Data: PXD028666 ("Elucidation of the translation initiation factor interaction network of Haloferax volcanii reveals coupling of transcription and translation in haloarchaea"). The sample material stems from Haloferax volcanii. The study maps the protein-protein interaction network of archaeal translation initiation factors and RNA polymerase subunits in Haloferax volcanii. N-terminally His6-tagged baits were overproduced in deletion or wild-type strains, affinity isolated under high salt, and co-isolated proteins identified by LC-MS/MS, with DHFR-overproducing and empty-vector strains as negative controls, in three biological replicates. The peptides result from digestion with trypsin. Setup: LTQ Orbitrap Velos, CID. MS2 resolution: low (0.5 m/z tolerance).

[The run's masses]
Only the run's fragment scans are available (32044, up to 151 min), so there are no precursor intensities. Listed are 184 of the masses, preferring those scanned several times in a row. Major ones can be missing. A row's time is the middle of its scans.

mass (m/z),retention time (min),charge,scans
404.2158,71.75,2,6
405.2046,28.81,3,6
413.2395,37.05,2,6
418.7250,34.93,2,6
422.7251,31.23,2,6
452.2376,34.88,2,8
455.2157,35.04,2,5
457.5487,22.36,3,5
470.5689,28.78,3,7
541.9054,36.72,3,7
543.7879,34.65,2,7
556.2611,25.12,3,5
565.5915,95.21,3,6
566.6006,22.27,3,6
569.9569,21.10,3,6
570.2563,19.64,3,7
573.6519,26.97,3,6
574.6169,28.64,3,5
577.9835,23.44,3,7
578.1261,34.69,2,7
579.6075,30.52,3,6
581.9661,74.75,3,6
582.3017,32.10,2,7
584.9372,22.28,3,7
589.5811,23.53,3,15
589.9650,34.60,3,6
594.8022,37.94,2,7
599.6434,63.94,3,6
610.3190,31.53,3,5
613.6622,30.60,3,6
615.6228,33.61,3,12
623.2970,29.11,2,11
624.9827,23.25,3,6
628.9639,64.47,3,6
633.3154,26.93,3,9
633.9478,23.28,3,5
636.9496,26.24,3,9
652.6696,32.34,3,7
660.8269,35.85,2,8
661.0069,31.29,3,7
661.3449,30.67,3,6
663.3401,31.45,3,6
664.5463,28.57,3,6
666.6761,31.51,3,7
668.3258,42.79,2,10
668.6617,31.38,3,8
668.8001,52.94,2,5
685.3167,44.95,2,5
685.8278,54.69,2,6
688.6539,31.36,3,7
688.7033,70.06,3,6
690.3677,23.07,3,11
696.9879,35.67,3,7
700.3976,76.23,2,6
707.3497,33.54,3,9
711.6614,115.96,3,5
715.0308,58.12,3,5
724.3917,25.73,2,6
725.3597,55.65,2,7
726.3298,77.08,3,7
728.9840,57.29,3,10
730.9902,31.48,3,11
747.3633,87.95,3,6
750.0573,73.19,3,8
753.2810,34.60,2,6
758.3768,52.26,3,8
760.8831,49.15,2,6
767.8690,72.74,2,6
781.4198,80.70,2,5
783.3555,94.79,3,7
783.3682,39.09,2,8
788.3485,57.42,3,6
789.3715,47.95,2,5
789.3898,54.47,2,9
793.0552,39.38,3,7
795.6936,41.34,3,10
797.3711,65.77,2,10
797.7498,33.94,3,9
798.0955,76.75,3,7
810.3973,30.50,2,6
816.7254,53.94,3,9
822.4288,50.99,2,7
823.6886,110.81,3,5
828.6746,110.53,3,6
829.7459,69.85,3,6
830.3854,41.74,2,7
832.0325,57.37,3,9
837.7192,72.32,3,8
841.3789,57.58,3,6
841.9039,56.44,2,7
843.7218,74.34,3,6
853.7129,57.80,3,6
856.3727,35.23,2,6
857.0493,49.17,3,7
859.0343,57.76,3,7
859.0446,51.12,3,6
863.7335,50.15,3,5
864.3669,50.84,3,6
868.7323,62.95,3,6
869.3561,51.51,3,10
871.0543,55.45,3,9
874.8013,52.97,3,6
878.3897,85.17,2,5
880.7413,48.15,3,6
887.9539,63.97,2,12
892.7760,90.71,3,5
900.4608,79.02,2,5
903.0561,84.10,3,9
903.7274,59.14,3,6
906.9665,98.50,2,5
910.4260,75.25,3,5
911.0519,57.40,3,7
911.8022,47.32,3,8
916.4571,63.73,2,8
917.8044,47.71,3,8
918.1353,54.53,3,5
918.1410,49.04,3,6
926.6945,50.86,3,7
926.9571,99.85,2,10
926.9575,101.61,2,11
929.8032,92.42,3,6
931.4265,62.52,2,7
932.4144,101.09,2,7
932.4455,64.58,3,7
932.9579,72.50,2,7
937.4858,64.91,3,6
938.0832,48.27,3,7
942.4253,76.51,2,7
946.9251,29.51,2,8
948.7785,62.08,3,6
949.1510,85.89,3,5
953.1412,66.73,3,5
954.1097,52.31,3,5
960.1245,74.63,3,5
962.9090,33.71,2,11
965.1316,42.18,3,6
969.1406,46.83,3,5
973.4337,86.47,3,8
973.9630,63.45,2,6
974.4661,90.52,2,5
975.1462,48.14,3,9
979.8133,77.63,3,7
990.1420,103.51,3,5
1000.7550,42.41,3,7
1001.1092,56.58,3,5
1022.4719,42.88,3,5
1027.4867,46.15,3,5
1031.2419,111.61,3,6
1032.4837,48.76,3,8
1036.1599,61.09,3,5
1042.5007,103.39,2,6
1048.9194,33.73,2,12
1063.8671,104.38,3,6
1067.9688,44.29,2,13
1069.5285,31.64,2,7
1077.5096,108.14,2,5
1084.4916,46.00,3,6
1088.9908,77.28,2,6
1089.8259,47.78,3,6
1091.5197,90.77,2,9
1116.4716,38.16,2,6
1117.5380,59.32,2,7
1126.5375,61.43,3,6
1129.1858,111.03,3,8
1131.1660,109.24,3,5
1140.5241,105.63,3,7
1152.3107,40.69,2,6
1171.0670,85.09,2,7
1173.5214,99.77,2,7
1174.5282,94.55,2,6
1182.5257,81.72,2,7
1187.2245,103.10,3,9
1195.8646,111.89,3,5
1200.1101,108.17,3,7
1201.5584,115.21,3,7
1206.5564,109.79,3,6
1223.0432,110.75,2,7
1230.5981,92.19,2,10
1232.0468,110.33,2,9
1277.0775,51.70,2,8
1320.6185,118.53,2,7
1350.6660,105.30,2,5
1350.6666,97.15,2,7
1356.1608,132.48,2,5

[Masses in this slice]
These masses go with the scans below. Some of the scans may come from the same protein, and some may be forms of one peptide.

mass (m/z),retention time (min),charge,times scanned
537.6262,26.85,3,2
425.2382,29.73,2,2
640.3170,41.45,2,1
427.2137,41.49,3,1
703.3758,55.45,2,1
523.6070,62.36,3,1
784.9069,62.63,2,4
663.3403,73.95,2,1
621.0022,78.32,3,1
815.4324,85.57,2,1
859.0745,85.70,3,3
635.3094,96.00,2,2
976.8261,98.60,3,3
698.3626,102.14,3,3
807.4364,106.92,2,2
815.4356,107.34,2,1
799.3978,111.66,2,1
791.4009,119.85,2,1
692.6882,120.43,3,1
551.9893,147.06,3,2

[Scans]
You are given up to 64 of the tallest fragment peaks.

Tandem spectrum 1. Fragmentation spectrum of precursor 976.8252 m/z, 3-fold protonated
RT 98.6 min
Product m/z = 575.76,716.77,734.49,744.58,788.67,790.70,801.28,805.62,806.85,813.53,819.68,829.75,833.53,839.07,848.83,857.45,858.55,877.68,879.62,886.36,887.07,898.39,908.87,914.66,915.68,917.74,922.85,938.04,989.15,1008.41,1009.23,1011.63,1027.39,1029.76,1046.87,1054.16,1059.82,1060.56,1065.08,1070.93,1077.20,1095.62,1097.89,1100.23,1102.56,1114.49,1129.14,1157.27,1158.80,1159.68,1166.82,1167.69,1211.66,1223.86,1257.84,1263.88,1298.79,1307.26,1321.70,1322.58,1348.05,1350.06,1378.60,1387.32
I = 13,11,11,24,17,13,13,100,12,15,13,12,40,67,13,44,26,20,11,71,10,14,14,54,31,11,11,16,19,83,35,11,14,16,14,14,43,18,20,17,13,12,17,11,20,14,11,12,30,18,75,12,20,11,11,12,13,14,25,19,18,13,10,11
Peak assignments: y_6 at 744.58, y_7 +I at 857.45, y_8 +G at 914.66, y_9 +D at 1029.76, y_10 +E at 1158.80, y_21^2 at 1257.84, y_21^3 at 839.07, b_17^2 at 1008.41, b_20^2 +GIQ at 1157.27, y_9-H2O at 1011.63, y_15^2 or b_15^2 at 886.36, y_7 iso1 at 858.55, y_8 iso1 at 915.68, y_10 iso1 at 1159.68
Best candidate: AVEDERETIDTLLEREDGIQQAEIR
Certainty: fairly high, 90%
Also possible: -
Source protein: succinate dehydrogenase (JK351_05205, A0A8T5CNG6)

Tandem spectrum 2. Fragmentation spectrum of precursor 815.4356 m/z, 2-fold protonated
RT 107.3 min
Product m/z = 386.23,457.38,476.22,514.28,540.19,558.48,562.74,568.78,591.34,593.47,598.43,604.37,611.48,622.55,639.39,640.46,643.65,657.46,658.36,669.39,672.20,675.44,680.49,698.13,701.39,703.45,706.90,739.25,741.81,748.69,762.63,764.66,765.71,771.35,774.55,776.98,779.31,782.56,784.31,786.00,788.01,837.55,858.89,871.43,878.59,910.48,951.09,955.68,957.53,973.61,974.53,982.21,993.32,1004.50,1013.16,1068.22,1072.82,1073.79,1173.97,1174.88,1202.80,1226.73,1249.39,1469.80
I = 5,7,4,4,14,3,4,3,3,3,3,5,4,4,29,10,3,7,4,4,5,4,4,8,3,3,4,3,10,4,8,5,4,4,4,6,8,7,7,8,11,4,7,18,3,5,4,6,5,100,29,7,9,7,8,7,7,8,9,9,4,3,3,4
Peak assignments: y_8 at 973.61, y_9 +V at 1072.82, b_4 at 386.23, b_5 +A at 457.38, b_6 +T at 558.48, b_7 +V at 657.46, y_8-H2O at 955.68, y_11-H2O at 1226.73, b_7-H2O at 639.39, b_7 iso1 at 658.36, y_8 iso1 at 974.53
Best candidate: SAQVATVPIVDNIM(+15.99)R
Certainty: fairly high, 90%
Also possible: -
Source protein: 4-phosphopantoate--beta-alanine ligase (FQA18_09870, A0A6C0US40)

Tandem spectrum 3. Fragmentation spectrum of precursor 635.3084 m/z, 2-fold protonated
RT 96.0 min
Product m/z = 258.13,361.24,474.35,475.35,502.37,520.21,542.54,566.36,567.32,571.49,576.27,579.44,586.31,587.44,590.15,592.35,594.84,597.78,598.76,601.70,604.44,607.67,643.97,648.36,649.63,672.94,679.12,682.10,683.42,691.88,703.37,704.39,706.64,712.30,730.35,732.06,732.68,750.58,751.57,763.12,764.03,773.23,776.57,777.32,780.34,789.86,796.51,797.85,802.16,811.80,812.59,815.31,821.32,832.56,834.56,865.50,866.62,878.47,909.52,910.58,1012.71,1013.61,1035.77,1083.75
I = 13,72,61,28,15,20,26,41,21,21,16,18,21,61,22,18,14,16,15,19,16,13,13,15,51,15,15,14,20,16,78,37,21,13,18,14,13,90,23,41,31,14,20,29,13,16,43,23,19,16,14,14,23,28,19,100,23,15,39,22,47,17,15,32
Peak assignments: y_3 +GER at 361.24, y_4 +L at 474.35, y_5 +L at 587.44, y_6 +Y at 750.58, y_7 +D at 865.50, y_8 +F at 1012.71, y_9 +A at 1083.75, y_9^2 at 542.54, b_3 +GEA at 258.13, b_5 +FD at 520.21, b_6 +Y at 683.42, b_7 +L at 796.51, b_8 +L at 909.52, b_5-H2O at 502.37, y_6 iso1 at 751.57, y_7 iso1 at 866.62, b_8 iso1 at 910.58, y_8 iso1 at 1013.61
Best candidate: GEAFDYLLGER
Certainty: high, 99%
Also possible: -
Source protein: 4-phosphopantoate--beta-alanine ligase (FQA18_09870, A0A6C0US40)

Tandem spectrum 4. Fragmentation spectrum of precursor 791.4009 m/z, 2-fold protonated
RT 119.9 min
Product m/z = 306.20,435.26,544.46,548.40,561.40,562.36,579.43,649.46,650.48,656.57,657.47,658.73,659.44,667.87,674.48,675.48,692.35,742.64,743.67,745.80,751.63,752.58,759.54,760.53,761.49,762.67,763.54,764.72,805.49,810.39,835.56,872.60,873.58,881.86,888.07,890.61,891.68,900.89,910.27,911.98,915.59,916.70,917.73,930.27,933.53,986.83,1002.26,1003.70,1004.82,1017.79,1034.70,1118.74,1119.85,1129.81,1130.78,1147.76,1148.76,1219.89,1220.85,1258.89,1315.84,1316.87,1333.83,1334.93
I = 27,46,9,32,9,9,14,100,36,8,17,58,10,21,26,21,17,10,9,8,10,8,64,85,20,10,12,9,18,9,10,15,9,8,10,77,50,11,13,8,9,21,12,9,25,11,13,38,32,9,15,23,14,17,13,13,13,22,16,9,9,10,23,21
Peak assignments: y_2 +MR at 306.20, y_3 +E at 435.26, y_4 +L at 548.40, y_5 +T at 649.46, y_7 +LQ at 890.61, y_8 +L at 1003.70, y_9 +D at 1118.74, y_10 +T at 1219.89, y_11 +N at 1333.83, b_5 at 579.43, b_6 +L at 692.35, b_7 +L at 805.49, b_8 +Q at 933.53, b_9 +T at 1034.70, b_10 +L at 1147.76, y_6-NH3 at 760.53, y_7-H2O at 872.60, b_5-H2O at 561.40, b_6-H2O at 674.48, b_8-H2O at 915.59, y_5 iso1 at 650.48, y_6-NH3 iso1 at 761.49, y_7 iso1 at 891.68, y_9 iso1 at 1119.85, y_10 iso1 at 1220.85, y_11 iso1 at 1334.93
Best candidate: TFNTDLLQTLEMR
Certainty: high, 99%
Also possible: -
Source protein: succinate dehydrogenase (JK351_05205, A0A8T5CNG6)

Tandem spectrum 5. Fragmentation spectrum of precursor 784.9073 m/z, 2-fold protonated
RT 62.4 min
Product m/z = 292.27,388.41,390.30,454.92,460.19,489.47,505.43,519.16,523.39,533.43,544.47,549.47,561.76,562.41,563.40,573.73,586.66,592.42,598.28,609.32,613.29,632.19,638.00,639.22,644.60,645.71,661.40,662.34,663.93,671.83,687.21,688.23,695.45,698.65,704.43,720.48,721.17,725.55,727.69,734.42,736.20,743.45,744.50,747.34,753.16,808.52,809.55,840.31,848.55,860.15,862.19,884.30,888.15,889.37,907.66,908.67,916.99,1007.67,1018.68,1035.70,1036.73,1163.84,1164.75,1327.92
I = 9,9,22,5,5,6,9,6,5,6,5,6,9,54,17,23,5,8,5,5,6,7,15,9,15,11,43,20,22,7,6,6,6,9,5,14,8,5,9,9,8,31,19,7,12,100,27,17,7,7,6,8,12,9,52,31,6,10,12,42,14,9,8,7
Peak assignments: y_3 +KSR at 390.30, y_4 +D at 505.43, y_5 +G at 562.41, y_6 +V at 661.40, y_7 +F at 808.52, y_8 +V at 907.66, y_9 +Q at 1035.70, y_10 +Q at 1163.84, y_11^2 +Y at 663.93, y_12^2 +L at 720.48, b_8 at 1007.67, y_5-H2O at 544.47, y_9-NH3 at 1018.68, b_3-H2O at 388.41, b_6-H2O at 743.45, b_5-H2O or y_6-NH3 at 644.60, y_5 iso1 at 563.40, y_7 iso1 at 809.55, y_8 iso1 at 908.67, y_9 iso1 at 1036.73, y_10 iso1 at 1164.75
Best candidate: ELYQQVFVGDKSR
Certainty: high, 99%
Also possible: -
Source protein: succinate dehydrogenase (JK351_05205, A0A8T5CNG6)

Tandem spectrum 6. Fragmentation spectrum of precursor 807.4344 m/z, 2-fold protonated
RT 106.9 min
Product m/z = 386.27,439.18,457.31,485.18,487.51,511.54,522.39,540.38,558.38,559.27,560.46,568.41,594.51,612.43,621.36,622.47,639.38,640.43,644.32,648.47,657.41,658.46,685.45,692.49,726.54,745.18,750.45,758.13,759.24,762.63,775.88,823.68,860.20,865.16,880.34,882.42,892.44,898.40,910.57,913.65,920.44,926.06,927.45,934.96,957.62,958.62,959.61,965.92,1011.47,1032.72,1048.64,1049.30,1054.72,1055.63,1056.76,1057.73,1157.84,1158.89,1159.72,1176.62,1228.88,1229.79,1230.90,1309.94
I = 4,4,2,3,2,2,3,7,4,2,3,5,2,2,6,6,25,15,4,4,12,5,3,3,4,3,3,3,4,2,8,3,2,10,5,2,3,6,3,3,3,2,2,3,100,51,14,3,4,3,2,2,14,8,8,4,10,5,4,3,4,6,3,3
Against scan 2, this peptide measures about 16.00 Da lighter. The peaks in common include scan 2's b_4, b_5, b_6 and b_7. Moved by the same mass: scan 2's y_8 to 957.62.
Peak assignments: y_5 at 648.47, y_8 +PIV at 957.62, y_10 +TV at 1157.84, y_11 +A at 1228.88, b_4 at 386.27, b_5 +A at 457.31, b_6 +T at 558.38, b_7 +V at 657.41, y_12-H2O at 1309.94, b_6-H2O at 540.38, b_7-H2O at 639.38, b_7 iso1 at 658.46, y_8 iso1 at 958.62, y_10 iso1 at 1158.89
Best candidate: SAQVATVPIVDNIMR
Certainty: fairly high, 90%
Also possible: -
Source protein: 4-phosphopantoate--beta-alanine ligase (FQA18_09870, A0A6C0US40)

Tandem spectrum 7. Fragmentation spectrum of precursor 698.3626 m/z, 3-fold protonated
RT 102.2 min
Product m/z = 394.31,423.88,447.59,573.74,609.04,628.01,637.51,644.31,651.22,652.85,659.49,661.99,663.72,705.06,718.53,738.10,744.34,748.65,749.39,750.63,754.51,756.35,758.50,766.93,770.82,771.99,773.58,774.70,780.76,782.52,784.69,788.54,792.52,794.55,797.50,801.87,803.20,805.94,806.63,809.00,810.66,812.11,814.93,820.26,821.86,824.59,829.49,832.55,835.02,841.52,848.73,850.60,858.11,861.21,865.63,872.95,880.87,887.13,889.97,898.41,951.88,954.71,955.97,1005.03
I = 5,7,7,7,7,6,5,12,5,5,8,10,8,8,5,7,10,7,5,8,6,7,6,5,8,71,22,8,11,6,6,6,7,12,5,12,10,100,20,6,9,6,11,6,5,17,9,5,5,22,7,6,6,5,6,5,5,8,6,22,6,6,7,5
Peak assignments: y_6 at 750.63, y_14^2 at 805.94, y_15^2 +A at 841.52, y_16^2 +I at 898.41, b_8 at 824.59, b_15^2 at 810.66, b_15-NH3^2 or b_15-H2O^2 at 801.87
Best candidate: QGLIAQGRGEAFDYLLGER
Certainty: fairly high, 90%
Also possible: -
Source protein: 4-phosphopantoate--beta-alanine ligase (FQA18_09870, A0A6C0US40)

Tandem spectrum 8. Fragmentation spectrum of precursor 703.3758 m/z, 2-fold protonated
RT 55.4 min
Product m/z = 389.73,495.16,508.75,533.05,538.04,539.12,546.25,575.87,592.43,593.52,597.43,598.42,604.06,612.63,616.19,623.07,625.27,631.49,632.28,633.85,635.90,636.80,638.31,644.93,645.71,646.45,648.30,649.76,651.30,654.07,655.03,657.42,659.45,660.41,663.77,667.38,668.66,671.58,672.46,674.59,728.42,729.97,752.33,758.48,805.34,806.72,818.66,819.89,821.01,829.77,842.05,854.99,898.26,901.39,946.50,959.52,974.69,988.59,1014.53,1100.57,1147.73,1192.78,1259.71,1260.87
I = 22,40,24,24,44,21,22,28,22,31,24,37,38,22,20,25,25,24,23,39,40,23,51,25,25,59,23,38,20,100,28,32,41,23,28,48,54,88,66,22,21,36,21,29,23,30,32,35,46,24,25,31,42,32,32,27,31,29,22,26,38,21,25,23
Peak assignments: y_10 at 1192.78, y_11^2 +V at 646.45, b_8 at 988.59, b_11 +SAL at 1259.71, a_5 at 546.25, b_11 iso1 at 1260.87
Best candidate: NVNVFREESALK
Certainty: fairly high, 90%
Also possible: -
Source protein: succinate dehydrogenase (JK351_05205, A0A8T5CNG6)

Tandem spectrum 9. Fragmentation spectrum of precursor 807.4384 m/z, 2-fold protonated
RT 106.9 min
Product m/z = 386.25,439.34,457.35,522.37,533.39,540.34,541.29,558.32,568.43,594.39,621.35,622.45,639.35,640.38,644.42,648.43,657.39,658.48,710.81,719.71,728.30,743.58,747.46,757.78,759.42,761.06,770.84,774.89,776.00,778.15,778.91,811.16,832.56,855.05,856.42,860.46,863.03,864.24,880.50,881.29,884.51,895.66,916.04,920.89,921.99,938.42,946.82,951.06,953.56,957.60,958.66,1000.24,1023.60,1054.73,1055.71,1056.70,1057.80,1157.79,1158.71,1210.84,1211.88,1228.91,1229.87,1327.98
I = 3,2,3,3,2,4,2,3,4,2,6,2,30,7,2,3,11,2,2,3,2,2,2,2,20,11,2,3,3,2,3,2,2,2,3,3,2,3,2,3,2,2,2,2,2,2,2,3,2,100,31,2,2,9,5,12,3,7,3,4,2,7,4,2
The same precursor as scan 6 and at about the same time. The peaks in common include that scan's b_4, b_5, b_6, b_7, y_5, y_8 and y_10.
Peak assignments: y_4 at 533.39, y_5 +D at 648.43, y_6 +V at 747.46, y_7 +I at 860.46, y_8 +P at 957.60, y_9 +V at 1056.70, y_10 +T at 1157.79, b_4 at 386.25, b_5 +A at 457.35, b_6 +T at 558.32, b_7 +V at 657.39, b_5-H2O at 439.34, b_6-H2O at 540.34, b_7-H2O at 639.35, b_7 iso1 at 658.48, y_8 iso1 at 958.66, y_9 iso1 at 1057.80, y_10 iso1 at 1158.71
Best candidate: SAQVATVPIVDNIMR
Certainty: high, 99%
Also possible: -
Source protein: 4-phosphopantoate--beta-alanine ligase (FQA18_09870, A0A6C0US40)

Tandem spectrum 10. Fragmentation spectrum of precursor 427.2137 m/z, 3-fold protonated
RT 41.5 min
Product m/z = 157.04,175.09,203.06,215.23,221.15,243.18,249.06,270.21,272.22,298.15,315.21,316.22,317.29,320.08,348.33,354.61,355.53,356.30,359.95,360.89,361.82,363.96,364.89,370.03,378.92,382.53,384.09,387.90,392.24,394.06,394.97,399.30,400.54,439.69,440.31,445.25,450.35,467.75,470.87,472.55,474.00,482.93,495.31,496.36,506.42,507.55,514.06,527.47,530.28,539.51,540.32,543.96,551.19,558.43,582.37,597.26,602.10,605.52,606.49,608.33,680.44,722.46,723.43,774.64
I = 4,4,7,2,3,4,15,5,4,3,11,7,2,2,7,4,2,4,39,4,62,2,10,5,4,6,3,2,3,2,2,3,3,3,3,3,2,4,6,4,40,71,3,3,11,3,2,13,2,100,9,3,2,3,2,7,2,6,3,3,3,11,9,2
Peak assignments: y_2 +PR at 272.22, y_4 +SH at 496.36, y_4^2 at 249.06, y_6 +PE at 722.46, y_6^2 at 361.82, y_8^2 +EI at 482.93, y_9^2 +I at 539.51, y_9^3 at 359.95, b_2 +SD at 203.06, b_4 +IE at 445.25, b_5 +I at 558.43, y_8-H2O^2 at 474.00
Best candidate: SDIEIPESHPR
Certainty: high, 99%
Also possible: -
Source protein: 4-phosphopantoate--beta-alanine ligase (FQA18_09870, A0A6C0US40)

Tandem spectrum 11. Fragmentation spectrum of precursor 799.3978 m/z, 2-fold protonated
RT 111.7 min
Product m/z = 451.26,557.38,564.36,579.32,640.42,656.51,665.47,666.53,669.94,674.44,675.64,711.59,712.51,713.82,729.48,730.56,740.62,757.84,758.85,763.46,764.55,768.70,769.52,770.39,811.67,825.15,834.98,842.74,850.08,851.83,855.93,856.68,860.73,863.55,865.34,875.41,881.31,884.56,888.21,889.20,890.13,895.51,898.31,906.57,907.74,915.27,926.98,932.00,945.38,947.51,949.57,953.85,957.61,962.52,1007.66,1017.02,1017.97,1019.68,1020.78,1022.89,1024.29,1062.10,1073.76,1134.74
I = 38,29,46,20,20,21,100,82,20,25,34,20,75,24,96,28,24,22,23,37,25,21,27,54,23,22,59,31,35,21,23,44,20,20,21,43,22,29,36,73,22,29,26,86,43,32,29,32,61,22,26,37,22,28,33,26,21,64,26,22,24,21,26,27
Relative to scan 4, this peptide measures about 15.99 Da heavier. Recurring here: scan 4's b_5. Moved by the same mass: that scan's y_3 to 451.26, y_4 to 564.36, y_5 to 665.47, y_7 to 906.57, y_8 to 1019.68.
Peak assignments: y_3 +EM(+15.99)R at 451.26, y_4 +L at 564.36, y_5 +T at 665.47, y_7 +LQ at 906.57, y_8 +L at 1019.68, y_9 +D at 1134.74, y_11^2 +NT at 675.64, b_5 at 579.32, b_6-H2O at 674.44, y_7 iso1 at 907.74, y_8 iso1 at 1020.78
Best candidate: TFNTDLLQTLEM(+15.99)R
Certainty: high, 99%
Also possible: -
Source protein: succinate dehydrogenase (JK351_05205, A0A8T5CNG6)

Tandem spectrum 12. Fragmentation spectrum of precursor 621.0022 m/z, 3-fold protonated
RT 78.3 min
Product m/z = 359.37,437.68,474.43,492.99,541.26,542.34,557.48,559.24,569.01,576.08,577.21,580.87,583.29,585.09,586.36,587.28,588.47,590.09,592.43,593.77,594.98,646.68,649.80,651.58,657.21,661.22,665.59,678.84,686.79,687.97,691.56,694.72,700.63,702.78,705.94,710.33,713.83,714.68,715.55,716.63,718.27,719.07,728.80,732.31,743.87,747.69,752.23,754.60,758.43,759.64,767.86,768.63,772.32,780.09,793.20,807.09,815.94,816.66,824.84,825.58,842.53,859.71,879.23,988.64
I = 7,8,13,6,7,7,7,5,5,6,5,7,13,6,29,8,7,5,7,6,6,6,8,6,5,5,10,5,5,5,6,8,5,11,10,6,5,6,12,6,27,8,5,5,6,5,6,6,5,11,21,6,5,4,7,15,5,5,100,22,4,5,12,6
Peak assignments: y_3 +ALR at 359.37, y_4 +D at 474.43, y_6 +LK at 715.55, y_12^2 at 718.27, y_13^2 +V at 767.86, y_14^2 +N at 824.84, y_15^3 +V at 583.29, y_6 iso1 at 716.63
Best candidate: NVNVFREESALKDALR
Certainty: high, 99%
Also possible: -
Source protein: succinate dehydrogenase (JK351_05205, A0A8T5CNG6)

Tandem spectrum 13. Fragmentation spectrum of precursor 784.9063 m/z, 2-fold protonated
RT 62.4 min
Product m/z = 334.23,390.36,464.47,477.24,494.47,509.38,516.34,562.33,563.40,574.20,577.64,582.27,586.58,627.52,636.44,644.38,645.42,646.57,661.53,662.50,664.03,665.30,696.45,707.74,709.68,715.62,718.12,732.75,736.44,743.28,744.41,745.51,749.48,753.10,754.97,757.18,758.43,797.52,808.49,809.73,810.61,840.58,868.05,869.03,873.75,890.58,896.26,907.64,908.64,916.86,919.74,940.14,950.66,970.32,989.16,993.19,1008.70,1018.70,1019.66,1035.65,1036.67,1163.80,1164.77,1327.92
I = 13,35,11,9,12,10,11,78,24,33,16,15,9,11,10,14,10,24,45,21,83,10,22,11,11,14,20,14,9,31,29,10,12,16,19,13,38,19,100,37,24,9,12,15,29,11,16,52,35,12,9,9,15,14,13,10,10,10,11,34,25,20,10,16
The same precursor as scan 5 and at about the same time. Recurring here: that scan's y_3, y_5, y_6, y_7, y_8, y_9, y_10 and y_11^2.
Peak assignments: y_3 +KSR at 390.36, y_5 +GD at 562.33, y_6 +V at 661.53, y_7 +F at 808.49, y_8 +V at 907.64, y_9 +Q at 1035.65, y_10 +Q at 1163.80, y_11^2 +Y at 664.03, y_9-NH3 at 1018.70, b_4-H2O at 516.34, b_5-H2O at 644.38, b_7-H2O or y_8-NH3 at 890.58, y_5 iso1 at 563.40, y_9 iso1 at 1036.67, y_10 iso1 at 1164.77
Best candidate: ELYQQVFVGDKSR
Certainty: high, 99%
Also possible: -
Source protein: succinate dehydrogenase (JK351_05205, A0A8T5CNG6)

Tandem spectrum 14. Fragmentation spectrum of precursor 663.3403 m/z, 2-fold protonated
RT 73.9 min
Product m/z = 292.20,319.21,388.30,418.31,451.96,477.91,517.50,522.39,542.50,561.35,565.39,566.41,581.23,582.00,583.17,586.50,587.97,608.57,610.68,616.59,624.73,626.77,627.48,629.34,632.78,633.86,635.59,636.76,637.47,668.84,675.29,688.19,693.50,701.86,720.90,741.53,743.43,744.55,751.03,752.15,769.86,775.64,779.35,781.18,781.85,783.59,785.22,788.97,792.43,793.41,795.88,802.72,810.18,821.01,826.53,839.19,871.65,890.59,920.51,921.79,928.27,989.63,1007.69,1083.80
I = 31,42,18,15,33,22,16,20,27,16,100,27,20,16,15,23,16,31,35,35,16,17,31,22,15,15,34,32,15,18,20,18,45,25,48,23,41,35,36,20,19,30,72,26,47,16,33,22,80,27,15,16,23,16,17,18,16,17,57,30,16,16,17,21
Against scan 13, this peptide measures about 243.13 Da lighter. Shifted by that mass: scan 13's y_5 to 319.21 (y_3 here), y_6 to 418.31 (y_4 here), y_7 to 565.39 (y_5 here), y_9 to 792.43 (y_7 here), y_10 to 920.51 (y_8 here).
Peak assignments: y_3 +GDK at 319.21, y_4 +V at 418.31, y_5 +F at 565.39, y_7 +QV at 792.43, y_8 +Q at 920.51, y_9^2 +Y at 542.50, b_8 at 1007.69, b_3-H2O at 388.30, b_6-H2O at 743.43, b_7-H2O at 890.59, b_8-H2O at 989.63, y_5 iso1 at 566.41, y_7 iso1 at 793.41
Best candidate: ELYQQVFVGDK
Certainty: high, 98%
Also possible: -
Source protein: succinate dehydrogenase (JK351_05205, A0A8T5CNG6)

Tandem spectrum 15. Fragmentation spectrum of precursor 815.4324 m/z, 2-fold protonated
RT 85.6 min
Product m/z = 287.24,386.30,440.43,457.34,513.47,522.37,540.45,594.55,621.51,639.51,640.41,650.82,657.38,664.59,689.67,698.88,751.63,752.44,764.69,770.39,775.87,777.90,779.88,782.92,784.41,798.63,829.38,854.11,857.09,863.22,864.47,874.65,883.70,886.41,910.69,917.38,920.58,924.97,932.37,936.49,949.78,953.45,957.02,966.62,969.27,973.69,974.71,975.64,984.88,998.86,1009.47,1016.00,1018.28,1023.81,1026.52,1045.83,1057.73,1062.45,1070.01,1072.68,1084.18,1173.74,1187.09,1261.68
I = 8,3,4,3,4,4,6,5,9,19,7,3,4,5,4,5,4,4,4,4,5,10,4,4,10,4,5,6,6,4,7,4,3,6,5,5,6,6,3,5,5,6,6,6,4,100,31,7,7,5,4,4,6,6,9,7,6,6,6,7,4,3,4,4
The same precursor as scan 2, but 22 min earlier. The peaks in common include scan 2's b_4, b_5, b_7, y_8 and y_9.
Peak assignments: y_5 at 664.59, y_8 +PIV at 973.69, y_9 +V at 1072.68, y_10 +T at 1173.74, b_3 +SAQ at 287.24, b_4 +V at 386.30, b_5 +A at 457.34, b_7 +TV at 657.38, b_10 +PIV at 966.62, b_5-NH3 at 440.43, b_6-H2O at 540.45, b_7-H2O at 639.51, y_8 iso1 at 974.71
Best candidate: SAQVATVPIVDNIM(+15.99)R
Certainty: fairly high, 90%
Also possible: -
Source protein: 4-phosphopantoate--beta-alanine ligase (FQA18_09870, A0A6C0US40)

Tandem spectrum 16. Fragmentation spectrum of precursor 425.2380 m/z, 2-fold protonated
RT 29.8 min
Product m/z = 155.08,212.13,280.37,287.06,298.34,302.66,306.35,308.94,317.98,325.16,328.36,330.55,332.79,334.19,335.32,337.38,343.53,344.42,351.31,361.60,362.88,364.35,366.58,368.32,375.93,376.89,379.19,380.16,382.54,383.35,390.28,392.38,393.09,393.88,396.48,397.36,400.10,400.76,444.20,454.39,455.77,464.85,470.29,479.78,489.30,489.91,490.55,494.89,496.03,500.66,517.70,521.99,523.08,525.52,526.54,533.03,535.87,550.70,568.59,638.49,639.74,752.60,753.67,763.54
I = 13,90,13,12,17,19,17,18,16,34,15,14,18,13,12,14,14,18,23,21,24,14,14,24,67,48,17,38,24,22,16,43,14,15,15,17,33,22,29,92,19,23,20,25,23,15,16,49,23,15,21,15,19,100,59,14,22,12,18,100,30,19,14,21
Peak assignments: y_4 at 454.39, y_5 +A at 525.52, y_6 +I at 638.49, y_7 +N at 752.60, b_2 +PN at 212.13, b_3 +I at 325.16, b_4 +A at 396.48
Best candidate: PNIAAHAR
Certainty: high, 98%
Also possible: -
Source protein: 4-phosphopantoate--beta-alanine ligase (FQA18_09870, A0A6C0US40)

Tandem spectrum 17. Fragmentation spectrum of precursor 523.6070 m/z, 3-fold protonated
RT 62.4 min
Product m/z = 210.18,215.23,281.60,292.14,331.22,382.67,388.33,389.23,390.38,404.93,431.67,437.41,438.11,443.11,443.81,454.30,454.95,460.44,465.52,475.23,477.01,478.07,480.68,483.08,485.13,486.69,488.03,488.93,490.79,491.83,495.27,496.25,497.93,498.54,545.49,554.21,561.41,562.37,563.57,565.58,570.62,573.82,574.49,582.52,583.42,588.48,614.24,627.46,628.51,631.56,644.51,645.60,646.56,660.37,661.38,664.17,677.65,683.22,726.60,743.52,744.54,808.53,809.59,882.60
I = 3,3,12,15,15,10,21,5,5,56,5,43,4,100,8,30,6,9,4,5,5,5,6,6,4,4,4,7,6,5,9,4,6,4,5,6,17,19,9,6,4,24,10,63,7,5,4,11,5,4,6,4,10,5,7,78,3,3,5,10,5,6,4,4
The same neutral mass as scan 5, at another charge and at about the same time. Shared peaks include that scan's y_5, y_6, y_7 and y_11^2.
Peak assignments: y_5 at 562.37, y_5^2 at 281.60, y_6 +V at 661.38, y_6^2 at 331.22, y_7 +F at 808.53, y_7^2 at 404.93, y_8^2 +V at 454.30, y_10^2 +QQ at 582.52, y_11^2 +Y at 664.17, y_11^3 at 443.11, b_3-H2O at 388.33, b_8-H2O^2 at 495.27, b_3-H2O iso1 at 389.23, y_7 iso1 at 809.59
Best candidate: ELYQQVFVGDKSR
Certainty: high, 99%
Also possible: -
Source protein: succinate dehydrogenase (JK351_05205, A0A8T5CNG6)

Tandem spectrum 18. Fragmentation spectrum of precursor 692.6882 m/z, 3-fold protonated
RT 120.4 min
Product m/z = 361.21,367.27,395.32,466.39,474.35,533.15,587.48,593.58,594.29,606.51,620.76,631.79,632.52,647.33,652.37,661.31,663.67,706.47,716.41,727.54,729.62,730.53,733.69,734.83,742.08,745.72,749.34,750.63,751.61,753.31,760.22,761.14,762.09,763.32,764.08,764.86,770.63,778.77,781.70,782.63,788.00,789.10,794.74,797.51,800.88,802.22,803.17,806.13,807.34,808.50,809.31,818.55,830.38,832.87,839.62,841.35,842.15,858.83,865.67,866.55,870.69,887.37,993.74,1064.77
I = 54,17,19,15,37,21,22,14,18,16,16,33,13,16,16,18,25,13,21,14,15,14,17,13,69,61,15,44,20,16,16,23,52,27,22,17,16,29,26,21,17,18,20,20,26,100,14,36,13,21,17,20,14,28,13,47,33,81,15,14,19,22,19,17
Relative to scan 7, this peptide measures about 17.02 Da lighter. Shared peaks include that scan's y_6, y_14^2 and y_15^2. Moved by the same mass, divided by the ion's charge: that scan's b_15^2 to 802.22.
Peak assignments: y_3 +GER at 361.21, y_4 +L at 474.35, y_5 +L at 587.48, y_6 +Y at 750.63, y_7 +D at 865.67, y_13^2 at 742.08, y_14^2 +Q at 806.13, y_15^2 +A at 841.35, b_4 at 395.32, b_5 +A at 466.39, b_6 +Q at 594.29, b_10 at 993.74, b_11 +A at 1064.77, b_11^2 at 533.15, b_12^2 +F at 606.51, b_14^2 +DY at 745.72, b_15^2 +L at 802.22, b_16^2 +L at 858.83, b_17^2 +G at 887.37, y_6 iso1 at 751.61
Best candidate: (-17.03)-QGLIAQGRGEAFDYLLGER
Certainty: high, 99%
Also possible: -
Source protein: 4-phosphopantoate--beta-alanine ligase (FQA18_09870, A0A6C0US40)

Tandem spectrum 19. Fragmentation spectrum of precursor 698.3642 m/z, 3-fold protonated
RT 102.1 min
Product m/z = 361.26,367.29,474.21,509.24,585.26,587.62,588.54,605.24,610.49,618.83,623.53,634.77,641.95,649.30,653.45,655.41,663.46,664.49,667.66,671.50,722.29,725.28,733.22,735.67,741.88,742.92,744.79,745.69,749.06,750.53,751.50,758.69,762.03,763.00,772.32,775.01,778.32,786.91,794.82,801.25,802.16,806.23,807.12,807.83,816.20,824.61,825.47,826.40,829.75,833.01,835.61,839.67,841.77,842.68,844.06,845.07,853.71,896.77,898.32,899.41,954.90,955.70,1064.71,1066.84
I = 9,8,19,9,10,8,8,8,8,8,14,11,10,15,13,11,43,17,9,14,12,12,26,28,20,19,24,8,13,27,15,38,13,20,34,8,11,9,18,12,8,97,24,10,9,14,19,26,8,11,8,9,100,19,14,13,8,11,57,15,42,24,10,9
The same precursor as scan 7 and at about the same time. The peaks in common include that scan's b_8, y_6, y_14^2, y_15^2 and y_16^2.
Peak assignments: y_3 +GER at 361.26, y_4 +L at 474.21, y_6 +YL at 750.53, y_13^2 at 741.88, y_14^2 +Q at 806.23, y_15^2 +A at 841.77, y_16^2 +I at 898.32, y_17^2 +L at 954.90, b_8 at 824.61, b_13-H2O^2 at 663.46, y_6 iso1 at 751.50
Best candidate: QGLIAQGRGEAFDYLLGER
Certainty: high, 99%
Also possible: -
Source protein: 4-phosphopantoate--beta-alanine ligase (FQA18_09870, A0A6C0US40)

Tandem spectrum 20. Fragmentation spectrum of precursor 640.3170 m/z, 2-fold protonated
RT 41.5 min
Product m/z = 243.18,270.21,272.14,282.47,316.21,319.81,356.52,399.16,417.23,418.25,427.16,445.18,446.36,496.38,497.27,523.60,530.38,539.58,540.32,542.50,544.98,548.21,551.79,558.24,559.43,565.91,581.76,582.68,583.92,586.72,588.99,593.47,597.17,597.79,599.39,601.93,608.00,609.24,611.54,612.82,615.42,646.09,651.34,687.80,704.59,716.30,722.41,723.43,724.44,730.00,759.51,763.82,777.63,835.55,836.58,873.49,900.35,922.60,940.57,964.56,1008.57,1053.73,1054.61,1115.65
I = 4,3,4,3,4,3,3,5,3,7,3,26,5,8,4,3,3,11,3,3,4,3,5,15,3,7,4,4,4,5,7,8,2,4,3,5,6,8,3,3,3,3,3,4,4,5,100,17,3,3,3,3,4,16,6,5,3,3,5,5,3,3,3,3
The same neutral mass as scan 10, at another charge and at about the same time. Recurring here: that scan's b_4, b_5, y_2, y_4, y_6 and y_9^2.
Peak assignments: y_2 +PR at 272.14, y_4 +SH at 496.38, y_6 +PE at 722.41, y_7 +I at 835.55, y_8 +E at 964.56, y_9^2 +I at 539.58, b_3 +SDI at 316.21, b_4 +E at 445.18, b_5 +I at 558.24, b_9 at 1008.57, b_4-H2O at 427.16, b_5-H2O at 540.32, a_4 at 417.23, b_4 iso1 at 446.36, b_5 iso1 at 559.43, y_6 iso1 at 723.43, y_7 iso1 at 836.58
Best candidate: SDIEIPESHPR
Certainty: high, 99%
Also possible: -
Source protein: 4-phosphopantoate--beta-alanine ligase (FQA18_09870, A0A6C0US40)

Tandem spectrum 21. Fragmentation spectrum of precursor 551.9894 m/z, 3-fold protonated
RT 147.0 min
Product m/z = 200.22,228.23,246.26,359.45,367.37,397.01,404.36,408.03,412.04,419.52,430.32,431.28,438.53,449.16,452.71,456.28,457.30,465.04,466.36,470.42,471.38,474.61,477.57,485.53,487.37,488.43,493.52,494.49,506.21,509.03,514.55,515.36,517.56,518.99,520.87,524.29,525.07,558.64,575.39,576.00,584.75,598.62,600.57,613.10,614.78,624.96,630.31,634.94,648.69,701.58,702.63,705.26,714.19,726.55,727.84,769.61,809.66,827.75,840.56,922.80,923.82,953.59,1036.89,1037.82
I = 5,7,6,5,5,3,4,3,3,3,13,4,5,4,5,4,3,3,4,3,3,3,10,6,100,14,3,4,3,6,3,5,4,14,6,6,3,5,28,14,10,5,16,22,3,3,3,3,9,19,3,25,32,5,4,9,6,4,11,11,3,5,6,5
Peak assignments: y_2 +AR at 246.26, y_3 +L at 359.45, y_4 +A at 430.32, y_5 +G at 487.37, y_6 +L at 600.57, y_7 +T at 701.58, y_8^2 +I at 408.03, y_14^2 at 714.19, b_4 at 456.28, b_7 +IAE at 769.61, b_8 +A at 840.56, b_9 +I at 953.59, b_9^2 at 477.57, b_11^2 +TL at 584.75, b_12^2 +G at 613.10, b_10-H2O^2 at 518.99, b_11-H2O^2 at 575.39, a_2 at 200.22, b_13^2 or y_13-H2O^2 at 648.69, b_14^2 or y_14-H2O^2 at 705.26, y_4 iso1 at 431.28, y_5 iso1 at 488.43, y_7 iso1 at 702.63
Best candidate: NILDIAEAITLGALAR
Certainty: high, 99%
Also possible: -
Source protein: succinate dehydrogenase (JK351_05205, A0A8T5CNG6)

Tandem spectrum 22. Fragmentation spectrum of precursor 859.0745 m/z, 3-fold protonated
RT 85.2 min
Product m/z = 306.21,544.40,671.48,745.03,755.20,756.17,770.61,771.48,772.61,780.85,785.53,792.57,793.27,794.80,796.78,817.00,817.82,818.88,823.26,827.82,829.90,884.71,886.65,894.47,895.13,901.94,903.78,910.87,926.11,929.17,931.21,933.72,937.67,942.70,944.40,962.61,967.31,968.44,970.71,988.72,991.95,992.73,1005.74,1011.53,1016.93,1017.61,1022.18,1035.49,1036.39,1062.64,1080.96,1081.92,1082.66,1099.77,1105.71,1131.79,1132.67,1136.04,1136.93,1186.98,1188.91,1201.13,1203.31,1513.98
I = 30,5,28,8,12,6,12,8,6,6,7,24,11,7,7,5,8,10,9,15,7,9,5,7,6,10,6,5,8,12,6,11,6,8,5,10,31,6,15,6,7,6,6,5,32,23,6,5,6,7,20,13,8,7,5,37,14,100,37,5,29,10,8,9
Peak assignments: y_2 +MR at 306.21, y_5 +HLD at 671.48, y_6 +V at 770.61, y_7 +Y at 933.72, y_8 +E at 1062.64, y_13^2 at 817.00, y_16^2 +NEG at 967.31, y_17^2 +V at 1016.93, y_18^2 +E at 1080.96, y_19^2 +T at 1131.79, y_20^3 +L at 792.57, b_5 at 544.40, b_8 +VNE at 886.65, b_10 +GR at 1099.77, b_14 at 1513.98, b_16^2 +EY at 903.78, b_21^2 at 1201.13, b_10-NH3 at 1082.66
Best candidate: AELTEVNEGRGIEDEYVHLDMR
Certainty: high, 99%
Also possible: -
Source protein: succinate dehydrogenase (JK351_05205, A0A8T5CNG6)

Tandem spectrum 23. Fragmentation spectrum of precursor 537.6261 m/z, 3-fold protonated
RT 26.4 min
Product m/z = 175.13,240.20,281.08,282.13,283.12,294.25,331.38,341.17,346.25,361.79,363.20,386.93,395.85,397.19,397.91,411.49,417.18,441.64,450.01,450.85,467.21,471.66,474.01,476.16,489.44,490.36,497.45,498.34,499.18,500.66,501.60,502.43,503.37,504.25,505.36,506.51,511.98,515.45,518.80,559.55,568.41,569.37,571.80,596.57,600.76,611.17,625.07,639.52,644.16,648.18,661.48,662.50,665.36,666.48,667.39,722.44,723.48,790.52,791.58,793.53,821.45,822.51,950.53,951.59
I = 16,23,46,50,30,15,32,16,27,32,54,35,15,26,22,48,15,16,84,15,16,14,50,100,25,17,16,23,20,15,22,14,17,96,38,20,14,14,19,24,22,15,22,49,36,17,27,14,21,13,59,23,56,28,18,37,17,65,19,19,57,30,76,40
Peak assignments: y_1 +R at 175.13, y_3 +TS at 363.20, y_6 +KGI at 661.48, y_6^2 at 331.38, y_7 +E at 790.52, y_7^2 at 395.85, y_9^2 +GV at 474.01, b_2 +HR at 294.25, b_5 +IEE at 665.36, b_6 +G at 722.44, b_6^2 at 361.79, b_7 +V at 821.45, b_7^2 at 411.49, b_8 +E at 950.53, b_10^2 +KG at 568.41, b_11^2 +I at 625.07, y_3-NH3 at 346.25, b_10-H2O^2 at 559.55, b_8^2 or y_4 at 476.16, y_6 iso1 at 662.50, b_5 iso1 at 666.48, b_6 iso1 at 723.48, y_7 iso1 at 791.58, b_7 iso1 at 822.51, b_8 iso1 at 951.59
Best candidate: HRIEEGVEKGITSR
Certainty: high, 99%
Also possible: -
Source protein: 4-phosphopantoate--beta-alanine ligase (FQA18_09870, A0A6C0US40)

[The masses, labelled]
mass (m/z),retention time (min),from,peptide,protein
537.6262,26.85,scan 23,HRIEEGVEKGITSR,4-phosphopantoate--beta-alanine ligase (A0A6C0US40)
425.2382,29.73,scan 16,PNIAAHAR,4-phosphopantoate--beta-alanine ligase (A0A6C0US40)
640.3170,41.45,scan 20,SDIEIPESHPR,4-phosphopantoate--beta-alanine ligase (A0A6C0US40)
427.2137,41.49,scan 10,SDIEIPESHPR,4-phosphopantoate--beta-alanine ligase (A0A6C0US40)
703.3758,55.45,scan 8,NVNVFREESALK,succinate dehydrogenase (A0A8T5CNG6)
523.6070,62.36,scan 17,ELYQQVFVGDKSR,succinate dehydrogenase (A0A8T5CNG6)
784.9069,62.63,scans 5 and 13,ELYQQVFVGDKSR,succinate dehydrogenase (A0A8T5CNG6)
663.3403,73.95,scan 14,ELYQQVFVGDK,succinate dehydrogenase (A0A8T5CNG6)
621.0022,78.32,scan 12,NVNVFREESALKDALR,succinate dehydrogenase (A0A8T5CNG6)
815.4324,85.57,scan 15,SAQVATVPIVDNIM(+15.99)R,4-phosphopantoate--beta-alanine ligase (A0A6C0US40)
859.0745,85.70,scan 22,AELTEVNEGRGIEDEYVHLDMR,succinate dehydrogenase (A0A8T5CNG6)
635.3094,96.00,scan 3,GEAFDYLLGER,4-phosphopantoate--beta-alanine ligase (A0A6C0US40)
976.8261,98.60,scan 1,AVEDERETIDTLLEREDGIQQAEIR,succinate dehydrogenase (A0A8T5CNG6)
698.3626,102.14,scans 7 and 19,QGLIAQGRGEAFDYLLGER,4-phosphopantoate--beta-alanine ligase (A0A6C0US40)
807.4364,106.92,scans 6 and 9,SAQVATVPIVDNIMR,4-phosphopantoate--beta-alanine ligase (A0A6C0US40)
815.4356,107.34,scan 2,SAQVATVPIVDNIM(+15.99)R,4-phosphopantoate--beta-alanine ligase (A0A6C0US40)
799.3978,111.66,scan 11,TFNTDLLQTLEM(+15.99)R,succinate dehydrogenase (A0A8T5CNG6)
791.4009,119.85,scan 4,TFNTDLLQTLEMR,succinate dehydrogenase (A0A8T5CNG6)
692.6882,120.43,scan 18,(-17.03)-QGLIAQGRGEAFDYLLGER,4-phosphopantoate--beta-alanine ligase (A0A6C0US40)
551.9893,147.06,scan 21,NILDIAEAITLGALAR,succinate dehydrogenase (A0A8T5CNG6)

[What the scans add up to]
- Scans 1, 4, 5, 8, 11, 12, 13, 14, 17, 21 and 22: 8 peptides of succinate dehydrogenase (JK351_05205, A0A8T5CNG6). These scans cover residues 287-308, 462-486, 496-511 and 518-559 of its 615 residues.
- Scans 2, 3, 6, 7, 9, 10, 15, 16, 18, 19, 20 and 23: 6 peptides of 4-phosphopantoate--beta-alanine ligase (FQA18_09870, A0A6C0US40). These scans cover residues 2-12, 20-52, 189-203 and 206-213 of its 250 residues.